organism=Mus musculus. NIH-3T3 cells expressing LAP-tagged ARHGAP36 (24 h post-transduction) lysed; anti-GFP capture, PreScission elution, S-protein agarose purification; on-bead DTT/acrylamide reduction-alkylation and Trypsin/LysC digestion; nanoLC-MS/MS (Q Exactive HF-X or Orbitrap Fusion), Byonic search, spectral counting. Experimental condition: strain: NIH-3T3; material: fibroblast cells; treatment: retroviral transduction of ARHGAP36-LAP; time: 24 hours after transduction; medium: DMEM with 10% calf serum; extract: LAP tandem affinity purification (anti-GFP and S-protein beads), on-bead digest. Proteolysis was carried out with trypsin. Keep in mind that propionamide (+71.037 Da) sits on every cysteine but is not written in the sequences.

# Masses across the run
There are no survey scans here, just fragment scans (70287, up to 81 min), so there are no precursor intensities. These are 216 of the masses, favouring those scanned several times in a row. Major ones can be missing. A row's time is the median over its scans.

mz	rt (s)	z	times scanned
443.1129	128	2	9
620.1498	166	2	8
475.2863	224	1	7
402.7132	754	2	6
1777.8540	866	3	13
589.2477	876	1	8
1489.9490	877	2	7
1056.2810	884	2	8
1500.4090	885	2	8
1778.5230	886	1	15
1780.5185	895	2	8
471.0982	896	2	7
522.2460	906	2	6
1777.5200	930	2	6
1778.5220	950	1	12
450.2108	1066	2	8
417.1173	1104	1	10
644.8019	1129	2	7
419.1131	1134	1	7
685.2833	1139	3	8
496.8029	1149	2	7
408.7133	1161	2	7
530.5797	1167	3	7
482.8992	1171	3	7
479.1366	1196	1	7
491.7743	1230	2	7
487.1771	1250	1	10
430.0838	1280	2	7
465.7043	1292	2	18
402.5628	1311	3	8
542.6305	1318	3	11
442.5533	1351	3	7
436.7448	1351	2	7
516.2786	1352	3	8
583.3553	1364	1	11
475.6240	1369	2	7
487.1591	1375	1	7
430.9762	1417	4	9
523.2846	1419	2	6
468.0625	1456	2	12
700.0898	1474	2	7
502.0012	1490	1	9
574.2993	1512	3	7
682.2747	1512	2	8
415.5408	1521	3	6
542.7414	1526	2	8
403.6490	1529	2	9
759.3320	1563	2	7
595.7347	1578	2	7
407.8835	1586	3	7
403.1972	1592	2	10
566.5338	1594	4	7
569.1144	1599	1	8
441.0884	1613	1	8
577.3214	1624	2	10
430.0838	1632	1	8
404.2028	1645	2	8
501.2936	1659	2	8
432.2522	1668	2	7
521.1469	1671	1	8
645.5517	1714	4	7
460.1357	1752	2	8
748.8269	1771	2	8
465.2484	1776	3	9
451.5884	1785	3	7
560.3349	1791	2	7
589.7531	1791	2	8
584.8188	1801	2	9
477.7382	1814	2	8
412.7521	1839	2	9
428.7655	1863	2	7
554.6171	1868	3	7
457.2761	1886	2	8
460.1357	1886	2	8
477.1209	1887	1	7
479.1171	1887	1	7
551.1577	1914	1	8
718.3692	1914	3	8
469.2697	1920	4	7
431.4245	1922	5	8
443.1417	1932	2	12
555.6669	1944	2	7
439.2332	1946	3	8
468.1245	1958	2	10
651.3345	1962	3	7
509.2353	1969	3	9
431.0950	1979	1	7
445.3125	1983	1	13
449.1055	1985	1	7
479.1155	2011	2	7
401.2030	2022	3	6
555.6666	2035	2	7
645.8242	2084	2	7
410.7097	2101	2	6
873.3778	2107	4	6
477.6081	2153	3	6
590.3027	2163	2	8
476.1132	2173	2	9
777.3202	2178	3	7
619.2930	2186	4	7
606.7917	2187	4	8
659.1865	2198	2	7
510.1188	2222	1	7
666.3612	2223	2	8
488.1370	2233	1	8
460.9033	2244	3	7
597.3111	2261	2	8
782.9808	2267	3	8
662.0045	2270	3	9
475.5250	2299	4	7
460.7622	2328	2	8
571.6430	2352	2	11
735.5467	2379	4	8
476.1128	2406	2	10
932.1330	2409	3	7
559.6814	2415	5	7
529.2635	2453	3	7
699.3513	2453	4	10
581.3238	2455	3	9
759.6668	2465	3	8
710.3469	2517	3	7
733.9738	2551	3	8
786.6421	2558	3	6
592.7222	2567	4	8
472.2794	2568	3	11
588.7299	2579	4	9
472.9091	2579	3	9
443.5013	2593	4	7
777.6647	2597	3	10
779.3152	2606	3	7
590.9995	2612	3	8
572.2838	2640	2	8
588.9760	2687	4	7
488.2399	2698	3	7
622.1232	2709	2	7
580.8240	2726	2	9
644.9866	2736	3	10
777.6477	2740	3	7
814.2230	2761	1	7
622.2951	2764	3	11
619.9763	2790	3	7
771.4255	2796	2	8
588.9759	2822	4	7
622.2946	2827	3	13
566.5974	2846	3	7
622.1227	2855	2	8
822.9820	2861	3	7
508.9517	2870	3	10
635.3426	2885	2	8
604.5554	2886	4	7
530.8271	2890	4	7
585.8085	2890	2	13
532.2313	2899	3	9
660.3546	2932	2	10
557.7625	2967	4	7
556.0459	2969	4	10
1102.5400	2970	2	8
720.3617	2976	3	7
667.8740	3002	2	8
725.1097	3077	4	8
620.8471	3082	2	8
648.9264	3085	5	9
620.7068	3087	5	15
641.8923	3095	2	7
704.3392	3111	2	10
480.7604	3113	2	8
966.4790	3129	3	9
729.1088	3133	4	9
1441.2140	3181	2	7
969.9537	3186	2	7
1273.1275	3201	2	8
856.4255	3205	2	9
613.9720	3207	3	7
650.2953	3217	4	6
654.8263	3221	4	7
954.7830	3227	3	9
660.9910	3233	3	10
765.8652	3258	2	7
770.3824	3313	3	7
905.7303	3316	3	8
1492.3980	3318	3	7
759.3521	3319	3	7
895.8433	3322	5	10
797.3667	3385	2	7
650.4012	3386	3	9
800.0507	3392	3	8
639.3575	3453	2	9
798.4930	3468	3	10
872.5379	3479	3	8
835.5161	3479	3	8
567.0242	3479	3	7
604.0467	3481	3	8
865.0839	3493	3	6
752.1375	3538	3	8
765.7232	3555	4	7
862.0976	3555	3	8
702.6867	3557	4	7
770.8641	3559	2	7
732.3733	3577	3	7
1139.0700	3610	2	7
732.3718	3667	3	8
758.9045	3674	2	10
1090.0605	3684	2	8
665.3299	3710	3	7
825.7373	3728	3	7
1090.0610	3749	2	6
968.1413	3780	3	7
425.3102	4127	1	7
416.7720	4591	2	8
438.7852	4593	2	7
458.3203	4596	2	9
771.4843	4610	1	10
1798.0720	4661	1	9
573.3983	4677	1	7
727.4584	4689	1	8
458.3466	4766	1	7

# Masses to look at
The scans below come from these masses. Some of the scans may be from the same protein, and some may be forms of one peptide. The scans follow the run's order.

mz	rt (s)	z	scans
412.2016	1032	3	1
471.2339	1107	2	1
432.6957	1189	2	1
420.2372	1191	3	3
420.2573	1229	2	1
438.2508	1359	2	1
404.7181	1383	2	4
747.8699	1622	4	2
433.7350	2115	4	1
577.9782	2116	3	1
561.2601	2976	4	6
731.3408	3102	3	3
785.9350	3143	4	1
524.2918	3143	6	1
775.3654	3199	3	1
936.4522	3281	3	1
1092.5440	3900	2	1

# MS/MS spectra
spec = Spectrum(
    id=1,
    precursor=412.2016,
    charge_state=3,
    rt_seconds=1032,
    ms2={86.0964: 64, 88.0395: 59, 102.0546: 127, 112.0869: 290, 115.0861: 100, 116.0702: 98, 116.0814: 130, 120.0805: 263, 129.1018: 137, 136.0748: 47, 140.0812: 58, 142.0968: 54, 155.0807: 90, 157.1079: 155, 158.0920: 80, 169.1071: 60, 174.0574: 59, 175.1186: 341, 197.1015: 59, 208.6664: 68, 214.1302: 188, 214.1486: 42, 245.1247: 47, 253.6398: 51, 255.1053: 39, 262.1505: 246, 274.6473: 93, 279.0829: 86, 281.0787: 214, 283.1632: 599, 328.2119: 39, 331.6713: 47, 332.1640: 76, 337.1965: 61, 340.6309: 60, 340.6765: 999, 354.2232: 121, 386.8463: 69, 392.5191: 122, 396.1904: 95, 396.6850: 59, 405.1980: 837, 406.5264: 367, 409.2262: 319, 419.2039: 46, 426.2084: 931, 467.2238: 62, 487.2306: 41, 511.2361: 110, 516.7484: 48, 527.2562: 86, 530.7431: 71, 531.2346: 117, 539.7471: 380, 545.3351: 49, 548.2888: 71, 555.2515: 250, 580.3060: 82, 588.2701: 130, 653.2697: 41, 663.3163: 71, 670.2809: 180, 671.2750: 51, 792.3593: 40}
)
Identified fragments: 340.6765 is y5^2 | 426.2084 is b4 | 405.1980 is y6^2 | 283.1632 is y4^2 | 539.7471 is y9^2 | 406.5264 is parent-NH3^3 | 175.1186 is y1 | 112.0869 is imm R-NH3 | 120.0805 is imm F | 555.2515 is b5 | 262.1505 is y2 | 214.1302 is b2 | 670.2809 is b6 | 157.1079 is y1-H2O | 102.0546 is imm E | 531.2346 is y9-NH3^2 | 511.2361 is y8^2 | 396.1904 is y6-H2O^2 | 274.6473 is y4-NH3^2 | 155.0807 is int GP | 527.2562 is a5 | 158.0920 is y1-NH3 | 332.1640 is y5-NH3^2 | 548.2888 is y4-NH3 | 663.3163 is y5-NH3 | 530.7431 is b9^2 | 197.1015 is b2-NH3 | 396.6850 is y6-NH3^2 | 88.0395 is imm D | 331.6713 is y5-H2O^2 | 245.1247 is y2-NH3 | 419.2039 is int DRF | 487.2306 is b8^2 | 792.3593 is y6-NH3
Leading candidate: RGPDEDRFSR
Confidence in the match: 0.99
From: Eukaryotic translation initiation factor 3 subunit A (Eif3a, P23116)

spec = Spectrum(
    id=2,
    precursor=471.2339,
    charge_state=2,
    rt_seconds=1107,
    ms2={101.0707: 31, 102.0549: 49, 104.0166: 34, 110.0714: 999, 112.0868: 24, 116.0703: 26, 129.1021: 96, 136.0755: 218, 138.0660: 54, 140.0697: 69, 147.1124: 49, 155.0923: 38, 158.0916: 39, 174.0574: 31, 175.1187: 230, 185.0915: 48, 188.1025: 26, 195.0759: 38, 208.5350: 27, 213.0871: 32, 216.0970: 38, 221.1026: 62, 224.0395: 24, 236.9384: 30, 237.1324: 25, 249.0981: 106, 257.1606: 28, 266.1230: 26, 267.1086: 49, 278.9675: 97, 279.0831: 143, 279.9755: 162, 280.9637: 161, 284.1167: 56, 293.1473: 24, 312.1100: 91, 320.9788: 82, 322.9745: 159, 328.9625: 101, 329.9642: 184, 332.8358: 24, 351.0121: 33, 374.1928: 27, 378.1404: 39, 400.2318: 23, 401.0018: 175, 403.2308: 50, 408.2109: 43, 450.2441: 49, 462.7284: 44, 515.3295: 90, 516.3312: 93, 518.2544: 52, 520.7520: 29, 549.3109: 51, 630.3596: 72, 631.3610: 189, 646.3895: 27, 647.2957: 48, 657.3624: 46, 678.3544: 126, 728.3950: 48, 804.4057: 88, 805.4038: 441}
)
Identified fragments: 110.0714 is imm H | 175.1187 is y1 | 312.1100 is b2 | 515.3295 is y4 | 804.4057 is y6 | 630.3596 is y5 | 284.1167 is a2 | 462.7284 is parent-NH3^2 | 158.0916 is y1-NH3 | 101.0707 is imm Q | 257.1606 is y2-NH3 | 112.0868 is imm R-NH3
Leading candidate: HCDLQVR
Confidence in the match: 0.98
From: Eukaryotic translation initiation factor 3 subunit A (Eif3a, P23116)

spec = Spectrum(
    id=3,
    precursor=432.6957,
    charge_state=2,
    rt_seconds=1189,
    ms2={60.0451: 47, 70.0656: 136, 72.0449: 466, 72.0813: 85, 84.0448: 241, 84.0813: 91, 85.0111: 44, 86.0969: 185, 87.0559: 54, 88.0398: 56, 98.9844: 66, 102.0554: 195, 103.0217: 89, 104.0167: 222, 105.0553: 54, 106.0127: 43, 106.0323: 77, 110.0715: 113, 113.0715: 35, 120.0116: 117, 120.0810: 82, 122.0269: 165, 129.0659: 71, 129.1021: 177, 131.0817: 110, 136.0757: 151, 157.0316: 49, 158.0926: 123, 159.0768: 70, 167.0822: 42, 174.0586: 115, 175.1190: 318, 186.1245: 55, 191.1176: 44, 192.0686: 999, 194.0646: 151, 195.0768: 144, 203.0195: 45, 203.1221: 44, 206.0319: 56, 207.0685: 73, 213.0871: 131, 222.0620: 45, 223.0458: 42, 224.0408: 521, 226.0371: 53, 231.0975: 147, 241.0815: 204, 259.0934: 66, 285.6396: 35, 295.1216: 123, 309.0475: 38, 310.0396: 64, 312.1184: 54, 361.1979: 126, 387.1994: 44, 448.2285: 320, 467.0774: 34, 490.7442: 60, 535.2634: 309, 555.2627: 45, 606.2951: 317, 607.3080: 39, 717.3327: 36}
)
Identified fragments: 448.2285 is y3 | 175.1190 is y1 | 606.2951 is y5 | 535.2634 is y4 | 84.0448 is imm E-H2O | 241.0815 is b2-H2O | 102.0554 is a1 | 231.0975 is a2 | 361.1979 is y2 | 158.0926 is y1-NH3 | 259.0934 is b2 | 312.1184 is b3-H2O | 60.0451 is imm S | 717.3327 is y6-H2O
Leading candidate: EEASSWR
Confidence in the match: 0.99
From: Eukaryotic translation initiation factor 3 subunit A (Eif3a, P23116)

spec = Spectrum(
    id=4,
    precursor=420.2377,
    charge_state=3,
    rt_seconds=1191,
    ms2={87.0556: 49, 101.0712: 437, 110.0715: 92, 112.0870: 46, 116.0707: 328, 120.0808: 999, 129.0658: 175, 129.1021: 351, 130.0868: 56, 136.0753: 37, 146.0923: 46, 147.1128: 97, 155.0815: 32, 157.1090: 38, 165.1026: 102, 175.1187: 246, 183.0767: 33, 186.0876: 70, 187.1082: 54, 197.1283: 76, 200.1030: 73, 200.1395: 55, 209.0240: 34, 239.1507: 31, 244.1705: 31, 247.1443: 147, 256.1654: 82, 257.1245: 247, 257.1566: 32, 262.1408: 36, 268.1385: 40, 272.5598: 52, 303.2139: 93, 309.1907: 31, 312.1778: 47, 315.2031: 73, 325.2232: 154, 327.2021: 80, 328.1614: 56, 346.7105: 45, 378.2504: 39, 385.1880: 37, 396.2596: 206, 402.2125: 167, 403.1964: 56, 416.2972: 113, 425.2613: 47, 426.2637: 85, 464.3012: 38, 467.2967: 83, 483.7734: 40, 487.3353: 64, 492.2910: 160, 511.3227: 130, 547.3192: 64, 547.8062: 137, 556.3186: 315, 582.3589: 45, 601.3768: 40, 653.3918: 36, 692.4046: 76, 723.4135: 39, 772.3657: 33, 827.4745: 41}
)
Identified fragments: 120.0808 is imm F | 101.0712 is imm Q | 556.3186 is y9^2 | 175.1187 is y1 | 492.2910 is y8^2 | 547.8062 is y9-NH3^2 | 416.2972 is y3 | 303.2139 is y2 | 547.3192 is y9-H2O^2 | 487.3353 is y4 | 200.1395 is y3-NH3^2 | 87.0556 is imm N | 112.0870 is imm R-NH3 | 827.4745 is y7 | 601.3768 is y5 | 483.7734 is y8-NH3^2 | 157.1090 is y1-H2O | 772.3657 is b6 | 244.1705 is y4^2
Leading candidate: FQRPENALKR
Confidence in the match: 0.99
From: Eukaryotic translation initiation factor 3 subunit A (Eif3a, P23116)

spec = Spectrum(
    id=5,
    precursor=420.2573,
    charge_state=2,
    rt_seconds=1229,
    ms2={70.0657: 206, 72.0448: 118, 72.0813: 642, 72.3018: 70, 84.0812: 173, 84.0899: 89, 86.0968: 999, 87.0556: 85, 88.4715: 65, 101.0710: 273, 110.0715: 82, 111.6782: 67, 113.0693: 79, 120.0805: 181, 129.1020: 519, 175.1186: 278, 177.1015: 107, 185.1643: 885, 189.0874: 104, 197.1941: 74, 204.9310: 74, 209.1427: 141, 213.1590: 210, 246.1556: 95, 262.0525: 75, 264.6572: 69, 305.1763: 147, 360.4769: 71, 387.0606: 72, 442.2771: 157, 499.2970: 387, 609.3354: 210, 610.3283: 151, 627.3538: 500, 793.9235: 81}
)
Identified fragments: 86.0968 is imm L/I | 185.1643 is a2 | 72.0813 is imm V | 627.3538 is y6 | 499.2970 is y5 | 175.1186 is y1 | 101.0710 is imm Q | 213.1590 is b2 | 70.0657 is imm P | 442.2771 is y4 | 610.3283 is y6-NH3 | 246.1556 is y2
Leading candidate: VIQGPVAR
Confidence in the match: 0.99
From: Zinc finger protein 57 (Zfp57, Q8C6P8)

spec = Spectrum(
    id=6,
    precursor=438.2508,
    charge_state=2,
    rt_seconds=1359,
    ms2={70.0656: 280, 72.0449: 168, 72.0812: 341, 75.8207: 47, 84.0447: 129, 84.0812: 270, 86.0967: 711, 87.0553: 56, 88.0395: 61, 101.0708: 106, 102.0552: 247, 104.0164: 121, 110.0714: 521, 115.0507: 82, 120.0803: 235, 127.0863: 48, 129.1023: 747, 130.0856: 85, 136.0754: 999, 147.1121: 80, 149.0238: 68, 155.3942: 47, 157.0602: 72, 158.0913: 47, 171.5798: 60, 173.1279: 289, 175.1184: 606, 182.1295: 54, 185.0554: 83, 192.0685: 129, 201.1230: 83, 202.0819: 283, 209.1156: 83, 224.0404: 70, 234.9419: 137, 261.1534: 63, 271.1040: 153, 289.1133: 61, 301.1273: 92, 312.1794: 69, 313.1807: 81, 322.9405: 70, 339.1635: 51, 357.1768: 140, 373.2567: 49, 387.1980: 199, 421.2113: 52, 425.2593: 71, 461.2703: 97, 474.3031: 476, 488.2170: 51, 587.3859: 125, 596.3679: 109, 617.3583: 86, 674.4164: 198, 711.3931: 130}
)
Identified fragments: 86.0967 is imm L/I | 175.1184 is y1 | 474.3031 is y4 | 72.0812 is imm V | 202.0819 is b2 | 674.4164 is y6 | 271.1040 is b3-H2O | 587.3859 is y5 | 185.0554 is b2-NH3 | 289.1133 is b3 | 87.0553 is imm N | 373.2567 is y3 | 158.0913 is y1-NH3
Leading candidate: SNSITVVR
Confidence in the match: 0.99
From: Zinc finger protein 57 (Zfp57, Q8C6P8)

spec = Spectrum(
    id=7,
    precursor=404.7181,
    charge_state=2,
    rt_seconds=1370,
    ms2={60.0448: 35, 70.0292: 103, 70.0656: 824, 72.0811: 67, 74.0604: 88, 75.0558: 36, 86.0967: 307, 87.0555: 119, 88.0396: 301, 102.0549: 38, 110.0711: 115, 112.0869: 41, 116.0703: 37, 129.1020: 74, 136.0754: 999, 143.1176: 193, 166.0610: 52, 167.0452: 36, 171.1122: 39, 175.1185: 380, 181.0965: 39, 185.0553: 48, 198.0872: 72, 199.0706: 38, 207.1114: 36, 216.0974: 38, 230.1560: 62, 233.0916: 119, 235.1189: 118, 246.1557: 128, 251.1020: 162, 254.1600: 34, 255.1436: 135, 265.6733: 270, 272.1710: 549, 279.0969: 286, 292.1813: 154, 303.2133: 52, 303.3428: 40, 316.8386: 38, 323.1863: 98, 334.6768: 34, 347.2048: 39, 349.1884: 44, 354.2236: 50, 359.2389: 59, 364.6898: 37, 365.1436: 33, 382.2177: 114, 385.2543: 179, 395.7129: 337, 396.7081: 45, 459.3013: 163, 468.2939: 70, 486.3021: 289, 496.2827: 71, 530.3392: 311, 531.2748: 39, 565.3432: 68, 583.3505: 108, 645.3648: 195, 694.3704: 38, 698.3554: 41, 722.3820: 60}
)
Identified fragments: 136.0754 is imm Y | 175.1185 is y1 | 395.7129 is parent-H2O^2 | 530.3392 is y5 | 88.0396 is imm D | 279.0969 is b2 | 265.6733 is y5^2 | 645.3648 is y6 | 385.2543 is y3-NH3 | 459.3013 is y4 | 251.1020 is a2 | 323.1863 is y6^2 | 72.0811 is imm V | 230.1560 is y4^2 | 303.2133 is y2 | 112.0869 is imm R-NH3
Leading candidate: YDAGVKR
Confidence in the match: 0.95
From: Annexin A2 (Anxa2, P07356)

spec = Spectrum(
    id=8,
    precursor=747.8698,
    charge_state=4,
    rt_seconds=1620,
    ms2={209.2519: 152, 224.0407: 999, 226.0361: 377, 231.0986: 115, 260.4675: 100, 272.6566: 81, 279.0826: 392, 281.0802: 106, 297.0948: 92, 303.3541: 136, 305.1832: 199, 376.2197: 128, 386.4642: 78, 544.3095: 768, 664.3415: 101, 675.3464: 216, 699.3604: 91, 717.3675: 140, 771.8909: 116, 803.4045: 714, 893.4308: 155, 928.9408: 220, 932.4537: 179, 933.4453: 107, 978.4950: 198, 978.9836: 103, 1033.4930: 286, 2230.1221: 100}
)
Identified fragments: 544.3095 is y6 | 803.4045 is y9 | 1033.4930 is y11 | 928.9408 is b18^2 | 675.3464 is y7 | 305.1832 is y3 | 978.4950 is b19^2 | 932.4537 is y10 | 893.4308 is b17^2 | 717.3675 is b7 | 376.2197 is y4 | 771.8909 is b15^2 | 231.0986 is int TE | 664.3415 is b13^2 | 699.3604 is b7-H2O | 272.6566 is y6^2
Leading candidate: LKSEGTTPEKNAASQQDAVTEGAMPAATGK
Confidence in the match: 0.90
From: Myb-binding protein 1A (Mybbp1a, Q7TPV4)

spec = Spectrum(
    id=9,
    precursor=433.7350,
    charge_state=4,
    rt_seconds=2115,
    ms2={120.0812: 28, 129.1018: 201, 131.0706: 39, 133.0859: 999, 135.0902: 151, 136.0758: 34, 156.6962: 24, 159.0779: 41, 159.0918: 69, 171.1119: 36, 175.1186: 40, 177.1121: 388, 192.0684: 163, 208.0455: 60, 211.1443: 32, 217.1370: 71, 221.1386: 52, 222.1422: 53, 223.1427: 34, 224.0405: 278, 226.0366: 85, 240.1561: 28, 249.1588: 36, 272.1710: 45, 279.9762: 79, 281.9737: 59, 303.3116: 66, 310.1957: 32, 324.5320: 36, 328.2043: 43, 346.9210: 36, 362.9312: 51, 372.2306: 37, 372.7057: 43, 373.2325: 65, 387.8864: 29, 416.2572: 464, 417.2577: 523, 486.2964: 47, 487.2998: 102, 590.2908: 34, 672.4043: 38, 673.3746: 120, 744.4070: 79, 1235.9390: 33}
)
Identified fragments: 673.3746 is y5 | 487.2998 is y4 | 744.4070 is y6 | 159.0918 is imm W | 272.1710 is y2 | 372.7057 is y6^2 | 175.1186 is y1 | 171.1119 is b2
Leading candidate: LGLKETQSMAWSKPR
Confidence in the match: 0.90
From: Mitochondrial import inner membrane translocase subunit Tim23 (Timm23, Q9WTQ8)

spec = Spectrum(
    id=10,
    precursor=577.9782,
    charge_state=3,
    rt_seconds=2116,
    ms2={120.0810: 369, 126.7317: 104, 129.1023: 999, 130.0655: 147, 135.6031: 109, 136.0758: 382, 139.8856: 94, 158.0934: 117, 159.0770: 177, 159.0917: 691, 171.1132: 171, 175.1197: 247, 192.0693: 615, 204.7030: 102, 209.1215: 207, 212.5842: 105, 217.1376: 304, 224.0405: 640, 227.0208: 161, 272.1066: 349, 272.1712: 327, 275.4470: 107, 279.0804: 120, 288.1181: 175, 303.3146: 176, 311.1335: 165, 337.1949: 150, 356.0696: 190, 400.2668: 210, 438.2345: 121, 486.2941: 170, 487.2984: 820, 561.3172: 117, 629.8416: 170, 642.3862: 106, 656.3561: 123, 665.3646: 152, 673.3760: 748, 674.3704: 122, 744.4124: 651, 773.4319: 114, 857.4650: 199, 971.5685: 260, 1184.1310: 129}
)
Same neutral mass as scan 9, at another charge and at about the same time. The peaks in common include scan 9's b2, y1, y2, y4, y5 and y6.
Identified fragments: 487.2984 is y4 | 673.3760 is y5 | 159.0917 is imm W | 744.4124 is y6 | 272.1712 is y2 | 175.1197 is y1 | 400.2668 is y3 | 857.4650 is b8 | 171.1132 is b2 | 337.1949 is y5^2 | 656.3561 is y5-NH3 | 438.2345 is y7^2 | 158.0934 is y1-NH3 | 642.3862 is b6
Leading candidate: LGLKETQSMAWSKPR
Confidence in the match: 0.99
From: Mitochondrial import inner membrane translocase subunit Tim23 (Timm23, Q9WTQ8)

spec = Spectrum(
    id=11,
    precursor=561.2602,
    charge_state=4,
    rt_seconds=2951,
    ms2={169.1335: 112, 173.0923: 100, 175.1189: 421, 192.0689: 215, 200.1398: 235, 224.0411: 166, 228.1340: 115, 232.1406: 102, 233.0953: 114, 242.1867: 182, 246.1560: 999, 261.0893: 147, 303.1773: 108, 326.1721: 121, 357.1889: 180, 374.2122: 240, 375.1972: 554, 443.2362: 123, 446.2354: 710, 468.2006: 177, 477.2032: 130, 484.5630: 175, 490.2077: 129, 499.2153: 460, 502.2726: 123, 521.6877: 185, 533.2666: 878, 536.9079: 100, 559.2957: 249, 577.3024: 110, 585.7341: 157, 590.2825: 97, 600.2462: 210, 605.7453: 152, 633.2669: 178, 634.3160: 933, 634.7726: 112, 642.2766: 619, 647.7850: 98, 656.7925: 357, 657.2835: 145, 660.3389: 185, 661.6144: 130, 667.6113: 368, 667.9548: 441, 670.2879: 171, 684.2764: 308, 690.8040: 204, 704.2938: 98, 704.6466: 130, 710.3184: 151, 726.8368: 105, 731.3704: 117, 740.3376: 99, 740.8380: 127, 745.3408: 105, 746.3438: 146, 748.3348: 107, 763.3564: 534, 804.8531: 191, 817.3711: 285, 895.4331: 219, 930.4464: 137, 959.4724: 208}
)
Identified fragments: 246.1560 is y2 | 634.3160 is y6 | 533.2666 is y5 | 375.1972 is y3 | 763.3564 is y7 | 175.1189 is y1 | 804.8531 is b14^2 | 357.1889 is y3-H2O | 477.2032 is int LDM[Oxidation]T | 740.8380 is b13^2 M+1 | 745.3408 is y7-H2O | 536.9079 is b14^3 | 740.3376 is b13^2
Leading candidate: VSRM[Oxidation]FHSAALDM[Oxidation]TETGTEAR
Confidence in the match: 0.90
From: Serine (or cysteine) peptidase inhibitor, clade A (alpha-1 antiproteinase, antitrypsin), member 3J (Serpina3j, D3Z451)

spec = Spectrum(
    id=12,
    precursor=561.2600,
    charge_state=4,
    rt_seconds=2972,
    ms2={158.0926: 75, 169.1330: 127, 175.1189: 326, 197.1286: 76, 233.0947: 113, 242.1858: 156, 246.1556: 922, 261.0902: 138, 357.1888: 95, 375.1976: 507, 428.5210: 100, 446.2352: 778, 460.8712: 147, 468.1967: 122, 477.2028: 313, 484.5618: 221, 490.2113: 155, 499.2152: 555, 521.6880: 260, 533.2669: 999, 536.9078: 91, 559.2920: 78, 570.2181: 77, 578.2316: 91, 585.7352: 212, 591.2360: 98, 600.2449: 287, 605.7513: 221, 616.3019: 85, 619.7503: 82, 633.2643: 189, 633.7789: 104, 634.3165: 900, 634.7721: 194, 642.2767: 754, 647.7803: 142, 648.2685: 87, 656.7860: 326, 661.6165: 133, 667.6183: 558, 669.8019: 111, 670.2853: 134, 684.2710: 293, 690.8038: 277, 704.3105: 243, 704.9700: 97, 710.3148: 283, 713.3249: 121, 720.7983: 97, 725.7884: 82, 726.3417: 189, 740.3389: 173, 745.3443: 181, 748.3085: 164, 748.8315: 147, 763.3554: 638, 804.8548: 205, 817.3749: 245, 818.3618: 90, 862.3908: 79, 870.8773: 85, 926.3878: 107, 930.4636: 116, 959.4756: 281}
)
Same precursor as scan 11 and at about the same time. Shared peaks include scan 11's b14^2, b14^3, y1, y2, y3, y5, y6 and y7.
Identified fragments: 533.2669 is y5 | 246.1556 is y2 | 634.3165 is y6 | 763.3554 is y7 | 375.1976 is y3 | 175.1189 is y1 | 477.2028 is int LDM[Oxidation]T | 804.8548 is b14^2 | 745.3443 is y7-H2O | 740.3389 is b13^2 | 357.1888 is y3-H2O | 536.9078 is b14^3 | 616.3019 is b11^2 | 158.0926 is y1-NH3
Leading candidate: VSRM[Oxidation]FHSAALDM[Oxidation]TETGTEAR
Confidence in the match: 0.90
From: Serine (or cysteine) peptidase inhibitor, clade A (alpha-1 antiproteinase, antitrypsin), member 3J (Serpina3j, D3Z451)

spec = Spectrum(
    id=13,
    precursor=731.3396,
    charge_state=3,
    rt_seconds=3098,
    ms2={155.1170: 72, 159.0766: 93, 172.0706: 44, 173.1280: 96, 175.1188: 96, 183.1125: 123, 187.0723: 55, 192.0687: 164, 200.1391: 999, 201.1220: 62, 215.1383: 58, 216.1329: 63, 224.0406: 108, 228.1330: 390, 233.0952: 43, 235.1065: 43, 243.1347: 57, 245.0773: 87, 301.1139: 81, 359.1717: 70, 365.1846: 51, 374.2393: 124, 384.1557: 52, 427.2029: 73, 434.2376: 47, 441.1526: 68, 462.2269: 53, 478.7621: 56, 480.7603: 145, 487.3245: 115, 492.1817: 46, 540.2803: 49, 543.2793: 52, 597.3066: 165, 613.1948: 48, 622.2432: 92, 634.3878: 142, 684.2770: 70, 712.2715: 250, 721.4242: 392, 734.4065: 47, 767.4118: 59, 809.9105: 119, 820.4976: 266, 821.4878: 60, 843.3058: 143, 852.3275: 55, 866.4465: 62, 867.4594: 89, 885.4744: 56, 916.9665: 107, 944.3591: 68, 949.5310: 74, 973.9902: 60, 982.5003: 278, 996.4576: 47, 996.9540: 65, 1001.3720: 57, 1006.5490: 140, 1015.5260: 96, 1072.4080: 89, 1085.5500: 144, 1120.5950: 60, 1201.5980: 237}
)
Identified fragments: 721.4242 is y6 | 820.4976 is y7 | 712.2715 is b6 | 843.3058 is b7 | 634.3878 is y5 | 1006.5490 is y9 | 374.2393 is y3 | 809.9105 is y16-H2O^2 | 487.3245 is y4 | 622.2432 is b12^2 | 1072.4080 is b10 | 301.1139 is int NGE | 949.5310 is y8 | 684.2770 is a6 | 944.3591 is b8 | 441.1526 is b3 | 1120.5950 is y10 | 1001.3720 is b9 | 613.1948 is b5 | 492.1817 is b9-H2O^2
Leading candidate: CEHDGVMTGANGEVSFINIK
Confidence in the match: 0.99
From: Eukaryotic translation initiation factor 3 subunit D (Eif3d, O70194)

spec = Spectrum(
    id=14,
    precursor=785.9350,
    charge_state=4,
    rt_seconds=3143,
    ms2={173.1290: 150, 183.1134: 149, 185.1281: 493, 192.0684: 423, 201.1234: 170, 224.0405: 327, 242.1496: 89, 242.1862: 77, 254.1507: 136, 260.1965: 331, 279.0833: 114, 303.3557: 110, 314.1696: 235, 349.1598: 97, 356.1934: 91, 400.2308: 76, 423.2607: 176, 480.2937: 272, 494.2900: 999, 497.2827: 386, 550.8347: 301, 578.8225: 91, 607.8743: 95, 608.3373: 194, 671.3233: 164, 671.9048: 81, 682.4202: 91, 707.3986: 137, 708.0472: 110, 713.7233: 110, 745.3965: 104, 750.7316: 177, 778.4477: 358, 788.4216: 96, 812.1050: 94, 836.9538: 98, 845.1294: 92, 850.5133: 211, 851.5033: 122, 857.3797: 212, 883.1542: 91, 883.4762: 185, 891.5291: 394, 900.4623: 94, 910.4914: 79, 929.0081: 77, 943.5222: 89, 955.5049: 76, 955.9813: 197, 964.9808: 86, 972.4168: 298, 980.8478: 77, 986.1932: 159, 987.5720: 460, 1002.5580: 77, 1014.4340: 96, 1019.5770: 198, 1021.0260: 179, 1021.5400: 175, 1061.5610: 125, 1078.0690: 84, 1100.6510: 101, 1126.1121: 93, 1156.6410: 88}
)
Identified fragments: 494.2900 is y4 | 185.1281 is b2 | 987.5720 is b9 | 891.5291 is y8 | 778.4477 is y7 | 260.1965 is y2 | 550.8347 is b10^2 | 314.1696 is b3 | 850.5133 is b8 | 1019.5770 is y9 | 955.9813 is y16-NH3^2 | 608.3373 is y5 | 1021.0260 is y17^2 | 750.7316 is b19^3 | 423.2607 is y3 | 986.1932 is y25^3 | 707.3986 is y6 | 1061.5610 is b18^2 | 708.0472 is b18^3 | 1100.6510 is b10 | 788.4216 is b20^3 | 812.1050 is b21^3 | 900.4623 is y15^2 | 845.1294 is b22^3 | 682.4202 is b6 | 578.8225 is y10^2 | 883.1542 is b23^3 | 356.1934 is int AVNA | 242.1496 is int LQ | 1156.6410 is y10 | 242.1862 is y2-H2O | 929.0081 is b16^2 | 1002.5580 is y9-NH3 | 955.5049 is y16-H2O^2
Leading candidate: ALEVIRPAHILQEKEEQHQLAVNAYLK
Confidence in the match: 0.99
From: Eukaryotic translation initiation factor 3 subunit A (Eif3a, P23116)
Probable second peptide in the scan: VTAVDWHFEEAVDGECPPQR (3+, m/z 786.02): 201.1234 is b2 | 400.2308 is y3 | 497.2827 is y4 | 671.3233 is y5 | 972.4168 is y8

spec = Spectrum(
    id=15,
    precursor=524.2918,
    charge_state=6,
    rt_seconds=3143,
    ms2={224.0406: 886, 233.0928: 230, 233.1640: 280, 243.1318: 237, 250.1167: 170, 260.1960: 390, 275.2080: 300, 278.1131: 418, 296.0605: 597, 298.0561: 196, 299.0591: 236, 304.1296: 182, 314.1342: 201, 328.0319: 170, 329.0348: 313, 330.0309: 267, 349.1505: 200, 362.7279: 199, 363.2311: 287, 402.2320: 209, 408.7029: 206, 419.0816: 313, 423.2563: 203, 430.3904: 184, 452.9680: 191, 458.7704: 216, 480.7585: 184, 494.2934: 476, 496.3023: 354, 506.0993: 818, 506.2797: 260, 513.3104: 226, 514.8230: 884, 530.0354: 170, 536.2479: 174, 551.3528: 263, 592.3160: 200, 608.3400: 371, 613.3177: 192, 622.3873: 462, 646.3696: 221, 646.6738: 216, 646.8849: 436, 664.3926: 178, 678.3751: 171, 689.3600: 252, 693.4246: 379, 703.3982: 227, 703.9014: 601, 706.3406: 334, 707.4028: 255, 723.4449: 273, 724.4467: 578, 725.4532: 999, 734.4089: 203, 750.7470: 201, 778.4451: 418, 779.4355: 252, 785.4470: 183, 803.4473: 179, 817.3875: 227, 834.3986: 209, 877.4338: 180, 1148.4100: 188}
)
The same neutral mass as scan 14, at another charge and at about the same time. Shared peaks include scan 14's b19^3, y2, y3, y4, y5, y6 and y7.
Identified fragments: 494.2934 is y4 | 778.4451 is y7 | 260.1960 is y2 | 608.3400 is y5 | 707.4028 is y6 | 423.2563 is y3 | 750.7470 is b19^3
Leading candidate: ALEVIRPAHILQEKEEQHQLAVNAYLK
Confidence in the match: 0.90
From: Eukaryotic translation initiation factor 3 subunit A (Eif3a, P23116)

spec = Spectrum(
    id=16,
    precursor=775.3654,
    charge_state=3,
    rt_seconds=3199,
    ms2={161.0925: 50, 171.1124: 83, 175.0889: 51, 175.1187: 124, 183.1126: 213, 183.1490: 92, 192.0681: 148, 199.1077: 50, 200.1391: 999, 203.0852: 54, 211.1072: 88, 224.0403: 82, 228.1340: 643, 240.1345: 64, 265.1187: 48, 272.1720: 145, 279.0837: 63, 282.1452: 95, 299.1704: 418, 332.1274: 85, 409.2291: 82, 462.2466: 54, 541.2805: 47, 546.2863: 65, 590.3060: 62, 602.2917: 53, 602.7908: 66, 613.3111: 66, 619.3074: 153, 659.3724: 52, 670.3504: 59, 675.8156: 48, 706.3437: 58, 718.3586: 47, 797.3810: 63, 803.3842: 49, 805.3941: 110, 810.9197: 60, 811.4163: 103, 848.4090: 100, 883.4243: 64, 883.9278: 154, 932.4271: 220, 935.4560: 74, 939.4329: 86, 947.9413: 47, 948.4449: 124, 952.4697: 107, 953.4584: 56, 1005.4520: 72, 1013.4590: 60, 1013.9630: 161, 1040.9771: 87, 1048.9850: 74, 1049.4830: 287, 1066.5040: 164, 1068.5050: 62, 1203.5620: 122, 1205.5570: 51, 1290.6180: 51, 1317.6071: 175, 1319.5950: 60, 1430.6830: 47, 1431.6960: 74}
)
Identified fragments: 200.1391 is a2 | 228.1340 is b2 | 299.1704 is b3 | 1049.4830 is y8-NH3 | 1317.6071 is y10 | 1066.5040 is y8 | 175.1187 is y1 | 1203.5620 is y9 | 805.3941 is y6 | 952.4697 is y7 | 282.1452 is b3-NH3 | 211.1072 is b2-NH3 | 939.4329 is y15-NH3^2 | 332.1274 is int AME | 1431.6960 is y11 M+1 | 1048.9850 is y17^2 | 602.7908 is y9^2 M+1 | 883.4243 is y14^2 | 797.3810 is y12^2 | 590.3060 is y4 | 1013.4590 is y16^2 | 203.0852 is int AM | 462.2466 is y3 | 602.2917 is y9^2 | 175.0889 is int AM-CO | 265.1187 is int TY | 718.3586 is y5 | 947.9413 is y15^2 | 1430.6830 is y11
Leading candidate: NLAMEATYINHNFSQQCLR
Confidence in the match: 0.99
From: Eukaryotic translation initiation factor 3 subunit D (Eif3d, O70194)

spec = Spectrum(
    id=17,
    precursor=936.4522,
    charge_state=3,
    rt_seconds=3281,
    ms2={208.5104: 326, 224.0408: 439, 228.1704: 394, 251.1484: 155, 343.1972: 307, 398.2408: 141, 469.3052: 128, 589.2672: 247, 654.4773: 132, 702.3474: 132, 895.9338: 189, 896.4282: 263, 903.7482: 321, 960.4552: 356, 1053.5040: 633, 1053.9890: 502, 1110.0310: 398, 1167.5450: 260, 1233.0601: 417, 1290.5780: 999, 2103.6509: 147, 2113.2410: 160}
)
Identified fragments: 1290.5780 is y20^2 | 1053.5040 is y16^2 | 1233.0601 is y19^2 | 1110.0310 is y17^2 | 228.1704 is b2 | 960.4552 is y15^2 | 343.1972 is b3 | 896.4282 is y14^2 M+1 | 1167.5450 is y18^2 | 589.2672 is b5 | 895.9338 is y14^2 | 702.3474 is b6
Leading candidate: VKDMDLWEQQEEERITTMQLER
Confidence in the match: 0.90
From: Eukaryotic translation initiation factor 3 subunit A (Eif3a, P23116)

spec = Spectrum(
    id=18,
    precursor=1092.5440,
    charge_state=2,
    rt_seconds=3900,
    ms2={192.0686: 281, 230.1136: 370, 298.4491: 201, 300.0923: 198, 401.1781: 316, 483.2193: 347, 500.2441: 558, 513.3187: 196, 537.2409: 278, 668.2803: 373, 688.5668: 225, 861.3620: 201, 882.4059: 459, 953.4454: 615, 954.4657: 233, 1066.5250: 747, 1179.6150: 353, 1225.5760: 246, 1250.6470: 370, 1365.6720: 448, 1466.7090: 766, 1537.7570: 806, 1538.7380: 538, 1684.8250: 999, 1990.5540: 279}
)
Identified fragments: 1684.8250 is y15 | 1537.7570 is y14 | 1466.7090 is y13 | 1066.5250 is y9 | 953.4454 is y8 | 500.2441 is b5 | 882.4059 is y7 | 1365.6720 is y12 | 668.2803 is y5 | 230.1136 is b2 | 1250.6470 is y11 | 1179.6150 is y10 | 483.2193 is b5-NH3 | 401.1781 is b4 | 537.2409 is y4
Leading candidate: TQGNVFATDAILATLMSCTR
Confidence in the match: 0.99
From: Eukaryotic translation initiation factor 3 subunit D (Eif3d, O70194)

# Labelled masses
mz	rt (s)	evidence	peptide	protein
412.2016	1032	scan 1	RGPDEDRFSR	Eif3a
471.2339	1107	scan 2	HCDLQVR	Eif3a
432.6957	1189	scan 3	EEASSWR	Eif3a
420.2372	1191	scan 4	FQRPENALKR	Eif3a
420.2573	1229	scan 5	VIQGPVAR	Zfp57
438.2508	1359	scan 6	SNSITVVR	Zfp57
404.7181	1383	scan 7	YDAGVKR	Anxa2
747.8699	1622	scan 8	LKSEGTTPEKNAASQQDAVTEGAMPAATGK	Mybbp1a
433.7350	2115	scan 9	LGLKETQSMAWSKPR	Timm23
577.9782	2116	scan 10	LGLKETQSMAWSKPR	Timm23
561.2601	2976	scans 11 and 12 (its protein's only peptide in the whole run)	VSRM[Oxidation]FHSAALDM[Oxidation]TETGTEAR	Serpina3j (rests on one peptide)
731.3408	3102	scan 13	CEHDGVMTGANGEVSFINIK	Eif3d
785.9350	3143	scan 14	ALEVIRPAHILQEKEEQHQLAVNAYLK	Eif3a
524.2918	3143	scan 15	ALEVIRPAHILQEKEEQHQLAVNAYLK	Eif3a
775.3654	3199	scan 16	NLAMEATYINHNFSQQCLR	Eif3d
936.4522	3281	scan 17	VKDMDLWEQQEEERITTMQLER	Eif3a
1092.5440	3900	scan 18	TQGNVFATDAILATLMSCTR	Eif3d

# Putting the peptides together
- Scans 1, 2, 3, 4, 14, 15 and 17: 6 peptides of Eukaryotic translation initiation factor 3 subunit A (Eif3a, P23116). These scans cover residues 5-14, 477-483, 533-559, 719-740, 970-979 and 1269-1275 of its 1344 residues.
- Scans 5 and 6: 2 peptides of Zinc finger protein 57 (Zfp57, Q8C6P8). These scans cover residues 230-237 and 252-259 of its 421 residues.
- Scans 13, 16 and 18: 3 peptides of Eukaryotic translation initiation factor 3 subunit D (Eif3d, O70194). These scans cover residues 241-260, 311-329 and 375-394 of its 548 residues.